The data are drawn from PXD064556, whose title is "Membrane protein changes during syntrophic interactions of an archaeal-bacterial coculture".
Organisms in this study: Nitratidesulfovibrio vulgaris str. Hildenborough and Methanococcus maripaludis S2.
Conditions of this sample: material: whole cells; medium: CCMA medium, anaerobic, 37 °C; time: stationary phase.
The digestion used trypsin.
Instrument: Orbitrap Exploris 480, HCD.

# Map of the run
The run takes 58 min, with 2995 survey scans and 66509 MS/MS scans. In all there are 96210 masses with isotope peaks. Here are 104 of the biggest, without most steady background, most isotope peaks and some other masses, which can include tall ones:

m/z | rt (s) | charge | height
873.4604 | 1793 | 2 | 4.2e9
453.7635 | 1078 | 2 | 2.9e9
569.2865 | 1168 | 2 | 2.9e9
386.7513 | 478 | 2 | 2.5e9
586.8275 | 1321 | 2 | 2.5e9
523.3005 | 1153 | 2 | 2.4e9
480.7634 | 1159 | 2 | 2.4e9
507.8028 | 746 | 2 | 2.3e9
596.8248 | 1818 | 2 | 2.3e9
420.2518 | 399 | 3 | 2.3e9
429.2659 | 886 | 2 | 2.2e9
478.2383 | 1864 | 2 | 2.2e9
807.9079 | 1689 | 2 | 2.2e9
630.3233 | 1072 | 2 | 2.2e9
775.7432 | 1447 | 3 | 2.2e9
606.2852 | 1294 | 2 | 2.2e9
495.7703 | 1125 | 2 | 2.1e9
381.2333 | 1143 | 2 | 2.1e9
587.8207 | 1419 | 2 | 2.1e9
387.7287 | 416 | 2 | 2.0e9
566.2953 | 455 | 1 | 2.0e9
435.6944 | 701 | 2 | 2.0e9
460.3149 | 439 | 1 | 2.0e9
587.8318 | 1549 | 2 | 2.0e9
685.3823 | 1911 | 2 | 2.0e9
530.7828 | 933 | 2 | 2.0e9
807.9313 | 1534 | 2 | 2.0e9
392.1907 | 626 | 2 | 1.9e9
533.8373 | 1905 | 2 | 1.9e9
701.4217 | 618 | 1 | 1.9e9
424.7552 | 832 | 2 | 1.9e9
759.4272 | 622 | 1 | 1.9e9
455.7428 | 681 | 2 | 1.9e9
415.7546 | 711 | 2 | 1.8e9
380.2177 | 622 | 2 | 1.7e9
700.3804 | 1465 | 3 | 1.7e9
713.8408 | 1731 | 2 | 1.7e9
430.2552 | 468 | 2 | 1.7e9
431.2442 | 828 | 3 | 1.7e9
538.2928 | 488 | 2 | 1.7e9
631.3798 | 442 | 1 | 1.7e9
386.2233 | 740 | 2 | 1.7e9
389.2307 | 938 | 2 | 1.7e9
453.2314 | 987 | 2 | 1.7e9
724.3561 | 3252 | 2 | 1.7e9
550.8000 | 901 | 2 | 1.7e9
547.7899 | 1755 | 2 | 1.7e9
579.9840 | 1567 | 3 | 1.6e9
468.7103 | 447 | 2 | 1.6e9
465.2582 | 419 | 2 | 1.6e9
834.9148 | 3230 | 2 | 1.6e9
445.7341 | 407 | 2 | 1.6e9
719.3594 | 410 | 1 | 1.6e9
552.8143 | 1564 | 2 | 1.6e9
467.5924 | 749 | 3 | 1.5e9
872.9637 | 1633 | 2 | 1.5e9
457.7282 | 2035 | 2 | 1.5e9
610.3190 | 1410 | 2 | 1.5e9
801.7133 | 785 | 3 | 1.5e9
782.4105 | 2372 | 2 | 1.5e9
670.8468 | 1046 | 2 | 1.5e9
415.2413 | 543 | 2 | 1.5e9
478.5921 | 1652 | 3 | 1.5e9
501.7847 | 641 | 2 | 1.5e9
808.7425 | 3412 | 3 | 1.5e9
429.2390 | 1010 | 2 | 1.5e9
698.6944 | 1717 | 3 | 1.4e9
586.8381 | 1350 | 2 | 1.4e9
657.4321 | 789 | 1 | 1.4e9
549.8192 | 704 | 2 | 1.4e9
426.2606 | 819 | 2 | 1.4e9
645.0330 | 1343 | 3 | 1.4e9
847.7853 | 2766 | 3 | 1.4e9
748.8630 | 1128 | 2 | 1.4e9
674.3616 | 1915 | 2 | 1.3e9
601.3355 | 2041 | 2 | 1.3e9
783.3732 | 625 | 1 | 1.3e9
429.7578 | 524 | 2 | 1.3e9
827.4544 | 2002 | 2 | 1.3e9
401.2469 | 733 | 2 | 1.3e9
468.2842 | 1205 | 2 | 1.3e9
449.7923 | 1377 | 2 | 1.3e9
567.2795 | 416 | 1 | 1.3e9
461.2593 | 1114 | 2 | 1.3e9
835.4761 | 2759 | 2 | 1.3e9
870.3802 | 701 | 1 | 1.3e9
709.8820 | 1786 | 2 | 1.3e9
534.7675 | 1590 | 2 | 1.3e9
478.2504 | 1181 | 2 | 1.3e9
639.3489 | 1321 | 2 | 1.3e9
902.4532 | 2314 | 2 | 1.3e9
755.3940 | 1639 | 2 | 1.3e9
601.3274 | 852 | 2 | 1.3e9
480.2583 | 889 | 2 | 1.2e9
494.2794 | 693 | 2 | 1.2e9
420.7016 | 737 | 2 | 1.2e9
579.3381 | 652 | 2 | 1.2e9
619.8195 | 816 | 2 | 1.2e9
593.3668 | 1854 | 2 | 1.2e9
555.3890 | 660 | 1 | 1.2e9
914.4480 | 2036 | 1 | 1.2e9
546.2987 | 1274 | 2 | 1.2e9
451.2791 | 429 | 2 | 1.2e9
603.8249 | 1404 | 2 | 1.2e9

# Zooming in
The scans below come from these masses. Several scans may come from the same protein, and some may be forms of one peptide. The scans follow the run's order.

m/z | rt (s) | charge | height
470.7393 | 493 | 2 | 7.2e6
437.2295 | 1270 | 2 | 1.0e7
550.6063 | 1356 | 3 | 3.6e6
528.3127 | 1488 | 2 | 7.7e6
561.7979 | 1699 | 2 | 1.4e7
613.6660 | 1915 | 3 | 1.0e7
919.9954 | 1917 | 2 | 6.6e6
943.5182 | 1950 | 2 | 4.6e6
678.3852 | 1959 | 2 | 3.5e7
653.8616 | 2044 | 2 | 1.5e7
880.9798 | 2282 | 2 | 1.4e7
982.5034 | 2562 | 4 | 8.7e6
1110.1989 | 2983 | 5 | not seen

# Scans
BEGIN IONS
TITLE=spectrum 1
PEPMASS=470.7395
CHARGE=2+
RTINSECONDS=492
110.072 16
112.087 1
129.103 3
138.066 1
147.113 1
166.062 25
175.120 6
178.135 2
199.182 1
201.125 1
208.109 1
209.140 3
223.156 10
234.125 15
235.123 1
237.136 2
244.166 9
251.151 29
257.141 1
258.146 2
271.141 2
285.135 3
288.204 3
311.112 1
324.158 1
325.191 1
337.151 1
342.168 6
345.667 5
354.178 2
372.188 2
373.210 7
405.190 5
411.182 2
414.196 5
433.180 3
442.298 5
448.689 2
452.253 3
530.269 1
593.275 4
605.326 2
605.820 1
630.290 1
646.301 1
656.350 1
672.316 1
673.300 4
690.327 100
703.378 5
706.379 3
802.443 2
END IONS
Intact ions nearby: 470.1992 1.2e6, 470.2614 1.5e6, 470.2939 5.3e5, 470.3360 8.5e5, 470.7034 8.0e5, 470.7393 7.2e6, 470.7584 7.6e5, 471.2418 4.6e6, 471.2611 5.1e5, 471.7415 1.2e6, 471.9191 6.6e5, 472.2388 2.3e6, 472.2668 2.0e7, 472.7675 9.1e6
Fragment ions: 175.120: y1; 593.275: y5; 690.327: y6; 345.667: y6^2+; 414.196: y7^2+; 251.151: b2; 672.316: y6-H2O; 673.300: y6-NH3; 337.151: y6-NH3^2+; 405.190: y7-H2O^2+; 223.156: a2; 110.072: immonium H; 112.087: immonium R-NH3
Best hit: IHPGMTER
How sure: near certain, 99%
Source protein: Peptidase, M24 family (DVU_1000, Q72DC9, Nitratidesulfovibrio vulgaris)

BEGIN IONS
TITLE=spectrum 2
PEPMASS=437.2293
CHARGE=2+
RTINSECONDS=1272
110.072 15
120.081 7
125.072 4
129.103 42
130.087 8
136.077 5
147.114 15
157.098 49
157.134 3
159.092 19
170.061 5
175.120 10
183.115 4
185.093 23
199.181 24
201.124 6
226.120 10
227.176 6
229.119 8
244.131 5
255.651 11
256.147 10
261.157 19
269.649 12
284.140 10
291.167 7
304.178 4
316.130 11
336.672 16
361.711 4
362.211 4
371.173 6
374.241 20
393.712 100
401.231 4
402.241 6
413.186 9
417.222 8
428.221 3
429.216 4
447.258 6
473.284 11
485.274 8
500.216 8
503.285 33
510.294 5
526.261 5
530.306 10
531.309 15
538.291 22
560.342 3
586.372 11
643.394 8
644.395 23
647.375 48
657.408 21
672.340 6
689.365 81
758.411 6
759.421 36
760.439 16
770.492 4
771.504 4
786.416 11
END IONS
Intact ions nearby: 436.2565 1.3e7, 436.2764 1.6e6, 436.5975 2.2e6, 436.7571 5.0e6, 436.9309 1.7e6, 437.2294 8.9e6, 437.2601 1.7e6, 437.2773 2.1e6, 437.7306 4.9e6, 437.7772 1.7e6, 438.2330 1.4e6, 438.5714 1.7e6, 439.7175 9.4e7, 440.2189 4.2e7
Fragment ions: 147.114: y1; 261.157: y2; 374.241: y3; 503.285: y4; 689.365: y5; 786.416: y6; 393.712: y6^2+; 185.093: b2; 371.173: b3; 500.216: b4; 129.103: y1-H2O; 130.087: y1-NH3; 244.131: y2-NH3; 485.274: y4-H2O; 672.340: y5-NH3; 336.672: y5-NH3^2+; 157.098: a2; 428.221: precursor-H2O^2+; 256.147: internal-PW-CO; 284.140: internal-PW; 316.130: internal-WE; 413.186: internal-PWE; 429.216: internal-WEL; 159.092: immonium W
Best hit: SPWELNK
How sure: near certain, 99%
Source protein: Peptidase, M24 family (DVU_1000, Q72DC9, Nitratidesulfovibrio vulgaris)

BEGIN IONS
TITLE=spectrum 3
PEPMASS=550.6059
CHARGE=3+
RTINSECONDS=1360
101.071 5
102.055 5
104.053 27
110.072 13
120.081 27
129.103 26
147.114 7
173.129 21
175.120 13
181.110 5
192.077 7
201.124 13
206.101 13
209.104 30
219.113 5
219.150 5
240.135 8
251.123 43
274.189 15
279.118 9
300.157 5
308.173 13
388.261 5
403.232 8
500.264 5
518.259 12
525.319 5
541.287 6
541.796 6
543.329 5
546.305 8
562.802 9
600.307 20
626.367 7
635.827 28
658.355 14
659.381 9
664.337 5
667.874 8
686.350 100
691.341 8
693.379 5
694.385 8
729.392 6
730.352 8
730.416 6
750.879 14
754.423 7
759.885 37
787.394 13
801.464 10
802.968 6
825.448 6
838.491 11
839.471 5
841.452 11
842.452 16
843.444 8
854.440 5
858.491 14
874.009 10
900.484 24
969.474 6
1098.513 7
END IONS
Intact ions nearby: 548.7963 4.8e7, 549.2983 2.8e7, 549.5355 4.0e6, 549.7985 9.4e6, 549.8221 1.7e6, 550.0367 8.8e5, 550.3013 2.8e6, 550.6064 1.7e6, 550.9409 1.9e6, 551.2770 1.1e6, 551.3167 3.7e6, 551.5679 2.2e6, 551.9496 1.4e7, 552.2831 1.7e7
Fragment ions: 175.120: y1; 274.189: y2; 403.232: y3; 518.259: y4; 500.264: y8^2+; 600.307: y10^2+; 635.827: y11^2+; 686.350: y12^2+; 759.885: y13^2+; 279.118: b2; 750.879: y13-H2O^2+; 251.123: a2; 102.055: immonium E; 104.053: immonium M; 120.081: immonium F
Best hit: MFTAAERIPDDEVR
How sure: near certain, 99%
Source protein: Peptidase, M24 family (DVU_1000, Q72DC9, Nitratidesulfovibrio vulgaris)
Looks chimeric with: AHVFAAGSNRLPLIQTHGLAK (4+), giving 147.114: y1; 209.104: b2; 308.173: b3; 525.319: y5; 626.367: y6; 754.423: y7

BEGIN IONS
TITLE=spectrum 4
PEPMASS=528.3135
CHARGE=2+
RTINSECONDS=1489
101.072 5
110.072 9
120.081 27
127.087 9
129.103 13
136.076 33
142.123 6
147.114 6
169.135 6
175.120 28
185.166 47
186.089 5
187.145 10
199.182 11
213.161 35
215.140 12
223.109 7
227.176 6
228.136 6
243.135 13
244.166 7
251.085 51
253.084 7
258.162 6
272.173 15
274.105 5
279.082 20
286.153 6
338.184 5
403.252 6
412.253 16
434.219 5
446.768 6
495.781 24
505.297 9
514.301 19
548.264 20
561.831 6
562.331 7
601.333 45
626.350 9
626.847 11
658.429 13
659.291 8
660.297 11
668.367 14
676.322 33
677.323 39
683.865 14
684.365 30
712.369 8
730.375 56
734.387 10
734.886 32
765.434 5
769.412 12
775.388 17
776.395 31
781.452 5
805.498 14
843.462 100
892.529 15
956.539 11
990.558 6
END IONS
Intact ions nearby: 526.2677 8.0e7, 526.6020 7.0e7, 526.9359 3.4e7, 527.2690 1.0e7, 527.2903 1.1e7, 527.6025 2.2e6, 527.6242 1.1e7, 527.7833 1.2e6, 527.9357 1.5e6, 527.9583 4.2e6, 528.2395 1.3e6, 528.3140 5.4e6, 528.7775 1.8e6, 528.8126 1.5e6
Fragment ions: 175.120: y1; 514.301: y4; 601.333: y5; 730.375: y6; 843.462: y7; 956.539: y8; 213.161: b2; 286.153: y2-H2O; 712.369: y6-H2O; 185.166: a2
Best hit: VLLESPIER
How sure: near certain, 99%
Source protein: Peptidase, M24 family (DVU_1000, Q72DC9, Nitratidesulfovibrio vulgaris)

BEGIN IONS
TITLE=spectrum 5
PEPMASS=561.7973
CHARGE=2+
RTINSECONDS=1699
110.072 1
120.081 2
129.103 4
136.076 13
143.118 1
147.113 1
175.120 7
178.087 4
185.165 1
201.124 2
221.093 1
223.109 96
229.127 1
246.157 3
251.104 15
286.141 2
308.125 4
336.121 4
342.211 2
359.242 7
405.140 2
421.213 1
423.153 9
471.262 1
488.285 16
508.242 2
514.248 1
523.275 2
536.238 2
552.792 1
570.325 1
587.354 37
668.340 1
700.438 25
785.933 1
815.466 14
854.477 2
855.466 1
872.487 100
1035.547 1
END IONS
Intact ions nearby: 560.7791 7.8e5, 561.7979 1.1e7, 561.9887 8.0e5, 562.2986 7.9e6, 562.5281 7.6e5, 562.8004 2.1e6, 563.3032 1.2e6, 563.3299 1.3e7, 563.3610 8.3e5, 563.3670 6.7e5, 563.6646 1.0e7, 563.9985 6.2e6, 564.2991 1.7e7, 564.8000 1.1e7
Fragment ions: 175.120: y1; 246.157: y2; 359.242: y3; 488.285: y4; 587.354: y5; 700.438: y6; 815.466: y7; 872.487: y8; 1035.547: y9; 251.104: b2; 308.125: b3; 423.153: b4; 536.238: b5; 342.211: y3-NH3; 471.262: y4-NH3; 570.325: y5-NH3; 854.477: y8-H2O; 855.466: y8-NH3; 405.140: b4-H2O; 223.109: a2; 508.242: a5; 552.792: precursor-H2O^2+; 221.093: internal-YG; 286.141: internal-GDI; 336.121: internal-YGD; 136.076: immonium Y
Best hit: SYGDIVELAR
How sure: near certain, 99%
Source protein: Peptidase, M24 family (DVU_1000, Q72DC9, Nitratidesulfovibrio vulgaris)

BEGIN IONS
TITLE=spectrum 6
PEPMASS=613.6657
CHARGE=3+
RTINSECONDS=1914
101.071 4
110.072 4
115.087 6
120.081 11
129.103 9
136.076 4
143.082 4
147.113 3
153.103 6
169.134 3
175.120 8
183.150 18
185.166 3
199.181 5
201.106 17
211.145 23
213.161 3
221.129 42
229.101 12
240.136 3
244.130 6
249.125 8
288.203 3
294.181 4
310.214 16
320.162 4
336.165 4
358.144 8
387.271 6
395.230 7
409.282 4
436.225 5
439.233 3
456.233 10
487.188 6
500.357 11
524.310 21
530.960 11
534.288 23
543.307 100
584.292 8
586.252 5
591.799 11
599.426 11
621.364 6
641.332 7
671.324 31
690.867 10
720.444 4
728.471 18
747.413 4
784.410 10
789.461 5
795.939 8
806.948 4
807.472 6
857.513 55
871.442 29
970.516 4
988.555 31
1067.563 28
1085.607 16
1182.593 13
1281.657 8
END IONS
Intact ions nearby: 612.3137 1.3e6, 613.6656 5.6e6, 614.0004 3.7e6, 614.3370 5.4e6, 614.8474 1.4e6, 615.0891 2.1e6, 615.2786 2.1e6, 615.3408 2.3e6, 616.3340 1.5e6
Fragment ions: 175.120: y1; 456.233: y4; 584.292: y5; 671.324: y6; 336.165: y6^2+; 784.410: y7; 871.442: y8; 436.225: y8^2+; 970.516: y9; 1067.563: y10; 534.288: y10^2+; 1182.593: y11; 591.799: y11^2+; 1281.657: y12; 641.332: y12^2+; 690.867: y13^2+; 747.413: y14^2+; 795.939: y15^2+; 530.960: y15^3+; 249.125: b2; 221.129: a2; 310.214: internal-PLV; 409.282: internal-PLVV; 524.310: internal-PLVVD; 621.364: internal-PLVVDP; 101.071: immonium Q; 110.072: immonium H; 120.081: immonium F
Best hit: TFPLVVDPVSISQSGHR
How sure: near certain, 99%
Source protein: hydroxymethylpyrimidine kinase (thiD, Q72DJ8, Nitratidesulfovibrio vulgaris)

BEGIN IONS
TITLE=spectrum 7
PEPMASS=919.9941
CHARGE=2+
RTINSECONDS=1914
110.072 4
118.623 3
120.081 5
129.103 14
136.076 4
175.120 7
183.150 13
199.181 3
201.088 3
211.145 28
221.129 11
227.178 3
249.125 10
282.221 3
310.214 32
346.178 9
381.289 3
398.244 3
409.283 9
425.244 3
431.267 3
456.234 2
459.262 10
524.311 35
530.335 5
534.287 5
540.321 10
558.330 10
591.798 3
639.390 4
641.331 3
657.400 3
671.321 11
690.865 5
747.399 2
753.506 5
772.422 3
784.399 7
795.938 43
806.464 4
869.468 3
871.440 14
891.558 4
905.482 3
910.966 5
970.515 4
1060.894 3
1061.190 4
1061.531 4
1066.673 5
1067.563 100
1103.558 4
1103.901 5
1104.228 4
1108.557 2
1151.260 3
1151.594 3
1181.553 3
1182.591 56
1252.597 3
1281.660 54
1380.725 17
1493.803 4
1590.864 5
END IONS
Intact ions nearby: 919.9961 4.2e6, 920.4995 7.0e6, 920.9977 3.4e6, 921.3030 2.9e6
Same neutral mass as scan 6, in a different charge state and at about the same time. Recurring here: that scan's y10^2+, y11, y11^2+, y12, y12^2+, y13^2+, y14^2+ and y15^2+.
Fragment ions: 175.120: y1; 456.234: y4; 671.321: y6; 784.399: y7; 871.440: y8; 970.515: y9; 1067.563: y10; 534.287: y10^2+; 1182.591: y11; 591.798: y11^2+; 1281.660: y12; 641.331: y12^2+; 1380.725: y13; 690.865: y13^2+; 1493.803: y14; 747.399: y14^2+; 1590.864: y15; 795.938: y15^2+; 249.125: b2; 346.178: b3; 459.262: b4; 558.330: b5; 657.400: b6; 772.422: b7; 869.468: b8; 540.321: b5-H2O; 639.390: b6-H2O; 221.129: a2; 431.267: a4; 530.335: a5; 183.150: internal-PL-CO; 211.145: internal-PL; 310.214: internal-PLV; 409.283: internal-PLVV; 524.311: internal-PLVVD; 110.072: immonium H; 120.081: immonium F
Best hit: TFPLVVDPVSISQSGHR
How sure: near certain, 99%
Source protein: hydroxymethylpyrimidine kinase (thiD, Q72DJ8, Nitratidesulfovibrio vulgaris)

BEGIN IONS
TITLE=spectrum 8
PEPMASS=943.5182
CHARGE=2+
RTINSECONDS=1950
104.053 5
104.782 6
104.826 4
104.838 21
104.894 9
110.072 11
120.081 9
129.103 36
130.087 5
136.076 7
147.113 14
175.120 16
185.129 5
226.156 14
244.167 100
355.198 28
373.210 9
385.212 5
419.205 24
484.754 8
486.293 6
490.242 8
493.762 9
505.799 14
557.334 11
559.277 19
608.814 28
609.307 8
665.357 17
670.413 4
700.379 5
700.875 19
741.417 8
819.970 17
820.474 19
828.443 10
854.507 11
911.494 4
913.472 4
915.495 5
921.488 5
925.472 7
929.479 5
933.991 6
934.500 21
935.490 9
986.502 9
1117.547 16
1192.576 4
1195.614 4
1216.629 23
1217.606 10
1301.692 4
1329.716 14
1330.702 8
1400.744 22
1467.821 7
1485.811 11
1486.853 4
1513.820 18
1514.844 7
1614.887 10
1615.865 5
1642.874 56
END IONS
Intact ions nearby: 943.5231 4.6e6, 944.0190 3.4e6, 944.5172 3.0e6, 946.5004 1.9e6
Fragment ions: 147.113: y1; 244.167: y2; 373.210: y3; 486.293: y4; 557.334: y5; 670.413: y6; 1467.821: y14; 419.205: b3; 490.242: b4; 700.379: b6; 828.443: b7; 929.479: b8; 986.502: b9; 493.762: b9^2+; 1117.547: b10; 559.277: b10^2+; 1216.629: b11; 608.814: b11^2+; 1329.716: b12; 665.357: b12^2+; 1400.744: b13; 700.875: b13^2+; 1513.820: b14; 1642.874: b15; 129.103: y1-H2O; 130.087: y1-NH3; 226.156: y2-H2O; 355.198: y3-H2O; 484.754: b9-H2O^2+; 934.500: precursor-H2O^2+; 185.129: internal-IA; 104.053: immonium M; 120.081: immonium F
Best hit: RFDAPLQTGMVIAIEPK
How sure: near certain, 99%
Source protein: Peptidase, M24 family (DVU_1000, Q72DC9, Nitratidesulfovibrio vulgaris)

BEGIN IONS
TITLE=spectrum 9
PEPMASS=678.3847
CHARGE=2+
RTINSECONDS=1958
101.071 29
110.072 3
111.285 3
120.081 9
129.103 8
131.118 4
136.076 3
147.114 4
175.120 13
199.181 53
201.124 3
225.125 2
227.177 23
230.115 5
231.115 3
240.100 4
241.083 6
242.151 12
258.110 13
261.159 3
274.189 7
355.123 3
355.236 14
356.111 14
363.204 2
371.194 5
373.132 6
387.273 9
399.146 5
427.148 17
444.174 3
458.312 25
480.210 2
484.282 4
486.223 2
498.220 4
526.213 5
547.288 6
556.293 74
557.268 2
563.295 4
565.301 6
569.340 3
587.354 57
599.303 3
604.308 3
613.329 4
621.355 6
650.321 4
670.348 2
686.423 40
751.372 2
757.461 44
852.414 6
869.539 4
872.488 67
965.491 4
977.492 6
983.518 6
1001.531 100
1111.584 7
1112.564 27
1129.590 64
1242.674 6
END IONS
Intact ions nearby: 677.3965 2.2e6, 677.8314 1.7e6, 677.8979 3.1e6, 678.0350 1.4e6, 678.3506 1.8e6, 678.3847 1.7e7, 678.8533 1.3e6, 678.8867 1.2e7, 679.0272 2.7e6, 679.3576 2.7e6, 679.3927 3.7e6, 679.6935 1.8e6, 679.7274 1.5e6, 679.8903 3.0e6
Fragment ions: 175.120: y1; 274.189: y2; 387.273: y3; 458.312: y4; 587.354: y5; 686.423: y6; 757.461: y7; 872.488: y8; 1001.531: y9; 1129.590: y10; 565.301: y10^2+; 1242.674: y11; 227.177: b2; 355.236: b3; 484.282: b4; 599.303: b5; 670.348: b6; 569.340: y5-H2O; 983.518: y9-H2O; 1111.584: y10-H2O; 1112.564: y10-NH3; 556.293: y10-H2O^2+; 613.329: y11-NH3^2+; 199.181: a2; 230.115: internal-QE-CO; 240.100: internal-QE-H2O; 242.151: internal-LQ; 258.110: internal-QE; 371.194: internal-LQE; 444.174: internal-QEDA; 486.223: internal-LQED; 101.071: immonium Q
Best hit: LLQEDAVEALVR
How sure: near certain, 99%
Source protein: hydroxymethylpyrimidine kinase (thiD, Q72DJ8, Nitratidesulfovibrio vulgaris)

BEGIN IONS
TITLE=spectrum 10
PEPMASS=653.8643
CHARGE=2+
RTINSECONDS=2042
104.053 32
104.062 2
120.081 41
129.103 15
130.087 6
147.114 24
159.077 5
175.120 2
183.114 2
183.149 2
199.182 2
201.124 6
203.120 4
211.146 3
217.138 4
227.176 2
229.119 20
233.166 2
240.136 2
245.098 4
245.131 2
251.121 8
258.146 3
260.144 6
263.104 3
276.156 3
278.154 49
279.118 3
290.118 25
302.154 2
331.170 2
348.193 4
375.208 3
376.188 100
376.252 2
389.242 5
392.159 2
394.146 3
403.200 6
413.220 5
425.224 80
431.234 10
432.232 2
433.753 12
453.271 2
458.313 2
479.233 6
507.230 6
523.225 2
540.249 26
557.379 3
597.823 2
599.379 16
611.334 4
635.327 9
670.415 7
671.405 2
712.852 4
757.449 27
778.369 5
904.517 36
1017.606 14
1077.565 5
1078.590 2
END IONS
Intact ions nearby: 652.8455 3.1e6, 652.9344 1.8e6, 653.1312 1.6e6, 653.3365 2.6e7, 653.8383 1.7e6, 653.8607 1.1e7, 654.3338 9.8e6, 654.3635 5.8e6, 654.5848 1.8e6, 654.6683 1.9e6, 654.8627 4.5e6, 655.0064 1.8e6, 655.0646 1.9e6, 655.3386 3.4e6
Fragment ions: 147.114: y1; 276.156: y2; 389.242: y3; 599.379: y5; 670.415: y6; 757.449: y7; 904.517: y8; 1017.606: y9; 159.077: b2; 290.118: b3; 403.200: b4; 129.103: y1-H2O; 130.087: y1-NH3; 258.146: y2-H2O; 375.208: a4; 302.154: internal-GML; 348.193: internal-LFS; 453.271: internal-PIIE; 479.233: internal-MLFS; 104.053: immonium M; 120.081: immonium F
Best hit: TGMLFSAPIIEK
How sure: near certain, 99%
Source protein: hydroxymethylpyrimidine kinase (thiD, Q72DJ8, Nitratidesulfovibrio vulgaris)

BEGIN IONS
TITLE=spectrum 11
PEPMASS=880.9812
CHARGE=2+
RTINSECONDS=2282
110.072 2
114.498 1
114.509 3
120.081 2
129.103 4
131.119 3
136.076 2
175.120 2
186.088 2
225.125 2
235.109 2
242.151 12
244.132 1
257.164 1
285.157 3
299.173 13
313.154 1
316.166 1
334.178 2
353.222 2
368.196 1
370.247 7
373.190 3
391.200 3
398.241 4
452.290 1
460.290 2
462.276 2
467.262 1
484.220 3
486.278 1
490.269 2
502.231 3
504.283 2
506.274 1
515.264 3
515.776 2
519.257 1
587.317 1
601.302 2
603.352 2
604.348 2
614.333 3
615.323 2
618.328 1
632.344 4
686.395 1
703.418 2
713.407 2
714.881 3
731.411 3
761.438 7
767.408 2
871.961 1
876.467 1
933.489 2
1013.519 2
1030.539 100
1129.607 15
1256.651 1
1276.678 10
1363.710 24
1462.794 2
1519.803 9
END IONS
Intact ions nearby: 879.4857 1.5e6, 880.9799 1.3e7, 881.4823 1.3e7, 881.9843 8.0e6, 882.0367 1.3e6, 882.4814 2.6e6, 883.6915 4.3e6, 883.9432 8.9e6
Fragment ions: 175.120: y1; 460.290: y4; 761.438: y7; 876.467: y8; 933.489: y9; 1030.539: y10; 515.776: y10^2+; 1129.607: y11; 1276.678: y12; 1363.710: y13; 1519.803: y15; 242.151: b2; 299.173: b3; 398.241: b4; 632.344: b6; 731.411: b7; 1013.519: y10-NH3; 225.125: b2-NH3; 467.262: b5-H2O; 614.333: b6-H2O; 615.323: b6-NH3; 713.407: b7-H2O; 370.247: a4; 604.348: a6; 703.418: a7; 186.088: internal-QG; 235.109: internal-SF; 244.132: internal-GVS; 285.157: internal-QGV; 316.166: internal-VSF-H2O; 334.178: internal-VSF; 391.200: internal-GVSF; 120.081: immonium F
Best hit: LQGVSFVPGDMAVTLAR
How sure: near certain, 99%
Source protein: Peptidase, M24 family (DVU_1000, Q72DC9, Nitratidesulfovibrio vulgaris)

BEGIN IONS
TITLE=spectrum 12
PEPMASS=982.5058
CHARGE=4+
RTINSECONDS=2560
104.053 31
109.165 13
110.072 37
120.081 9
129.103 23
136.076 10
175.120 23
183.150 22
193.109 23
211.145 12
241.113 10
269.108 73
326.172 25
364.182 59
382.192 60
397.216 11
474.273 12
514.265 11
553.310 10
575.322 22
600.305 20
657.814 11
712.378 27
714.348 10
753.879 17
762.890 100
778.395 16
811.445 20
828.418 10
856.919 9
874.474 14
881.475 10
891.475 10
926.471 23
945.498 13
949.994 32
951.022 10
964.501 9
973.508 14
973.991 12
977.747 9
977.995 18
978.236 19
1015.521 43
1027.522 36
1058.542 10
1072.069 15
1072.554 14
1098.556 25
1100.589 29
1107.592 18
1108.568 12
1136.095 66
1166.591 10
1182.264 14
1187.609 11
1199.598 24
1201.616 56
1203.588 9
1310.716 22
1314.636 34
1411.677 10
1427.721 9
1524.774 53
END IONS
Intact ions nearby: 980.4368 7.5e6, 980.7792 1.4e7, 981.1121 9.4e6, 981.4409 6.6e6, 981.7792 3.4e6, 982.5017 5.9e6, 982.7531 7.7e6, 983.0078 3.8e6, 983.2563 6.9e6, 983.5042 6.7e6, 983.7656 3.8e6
Fragment ions: 175.120: y1; 474.273: y4; 575.322: y5; 712.378: y6; 811.445: y7; 926.471: y8; 1027.522: y9; 514.265: y9^2+; 1098.556: y10; 1199.598: y11; 600.305: y11^2+; 1314.636: y12; 657.814: y12^2+; 1427.721: y13; 1524.774: y14; 762.890: y14^2+; 828.418: y15^2+; 856.919: y16^2+; 1182.264: y33^3+; 269.108: b2; 382.192: b3; 778.395: b7; 891.475: b8; 553.310: b10^2+; 949.994: b17^2+; 1015.521: b18^2+; 1072.069: b19^2+; 1107.592: b20^2+; 1136.095: b21^2+; 1201.616: b22^2+; 397.216: y7-H2O^2+; 753.879: y14-H2O^2+; 364.182: b3-H2O; 241.113: a2; 977.747: precursor-H2O^4+; 977.995: precursor-NH3^4+; 183.150: internal-LP-CO; 211.145: internal-LP; 326.172: internal-PID; 104.053: immonium M; 110.072: immonium H
Best hit: HMLPLADLLTPNRPEAEMLAGMPIDTATDVHTAIDR picked at isotope +1
How sure: near certain, 99%
Source protein: hydroxymethylpyrimidine kinase (thiD, Q72DJ8, Nitratidesulfovibrio vulgaris)

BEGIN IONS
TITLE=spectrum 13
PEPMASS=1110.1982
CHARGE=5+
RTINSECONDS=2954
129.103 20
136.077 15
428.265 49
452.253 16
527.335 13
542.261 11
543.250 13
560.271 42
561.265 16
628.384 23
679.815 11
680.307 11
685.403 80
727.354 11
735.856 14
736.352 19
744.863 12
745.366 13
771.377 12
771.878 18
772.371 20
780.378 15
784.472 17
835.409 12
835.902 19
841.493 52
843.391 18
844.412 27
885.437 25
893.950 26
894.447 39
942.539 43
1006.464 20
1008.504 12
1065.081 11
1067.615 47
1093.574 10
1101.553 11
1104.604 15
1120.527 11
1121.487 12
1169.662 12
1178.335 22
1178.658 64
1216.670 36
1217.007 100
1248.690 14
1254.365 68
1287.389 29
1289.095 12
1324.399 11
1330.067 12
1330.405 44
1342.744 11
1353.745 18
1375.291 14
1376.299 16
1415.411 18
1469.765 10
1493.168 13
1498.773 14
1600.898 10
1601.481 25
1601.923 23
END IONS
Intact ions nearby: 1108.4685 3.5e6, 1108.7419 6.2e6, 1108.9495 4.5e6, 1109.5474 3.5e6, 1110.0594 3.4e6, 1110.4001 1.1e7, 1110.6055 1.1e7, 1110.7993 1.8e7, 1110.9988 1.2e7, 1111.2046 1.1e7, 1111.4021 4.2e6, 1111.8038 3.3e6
Fragment ions: nothing assigned
Best hit: no reliable match

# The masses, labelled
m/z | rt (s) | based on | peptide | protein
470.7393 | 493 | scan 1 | IHPGMTER | Peptidase, M24 family (Q72DC9)
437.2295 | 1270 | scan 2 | SPWELNK | Peptidase, M24 family (Q72DC9)
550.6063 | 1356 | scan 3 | MFTAAERIPDDEVR | Peptidase, M24 family (Q72DC9)
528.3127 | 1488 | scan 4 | VLLESPIER | Peptidase, M24 family (Q72DC9)
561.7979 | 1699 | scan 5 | SYGDIVELAR | Peptidase, M24 family (Q72DC9)
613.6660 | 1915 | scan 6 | TFPLVVDPVSISQSGHR | thiD
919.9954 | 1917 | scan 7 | TFPLVVDPVSISQSGHR | thiD
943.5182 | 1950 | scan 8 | RFDAPLQTGMVIAIEPK | Peptidase, M24 family (Q72DC9)
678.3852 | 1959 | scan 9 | LLQEDAVEALVR | thiD
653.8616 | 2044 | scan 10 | TGMLFSAPIIEK | thiD
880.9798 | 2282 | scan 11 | LQGVSFVPGDMAVTLAR | Peptidase, M24 family (Q72DC9)
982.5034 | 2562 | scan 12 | HMLPLADLLTPNRPEAEMLAGMPIDTATDVHTAIDR picked at isotope +1 | thiD
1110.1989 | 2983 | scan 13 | no label | -

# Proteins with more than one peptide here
- Scans 1, 2, 3, 4, 5, 8 and 11: 7 peptides of Peptidase, M24 family (DVU_1000, Q72DC9, Nitratidesulfovibrio vulgaris). These scans cover residues 1-14, 73-81, 87-96, 125-141, 145-151, 171-178 and 355-371 of its 407 residues.
- Scans 6, 7, 9, 10 and 12: 4 peptides of hydroxymethylpyrimidine kinase (thiD, Q72DJ8, Nitratidesulfovibrio vulgaris). These scans cover residues 79-90 and 99-163 of its 268 residues.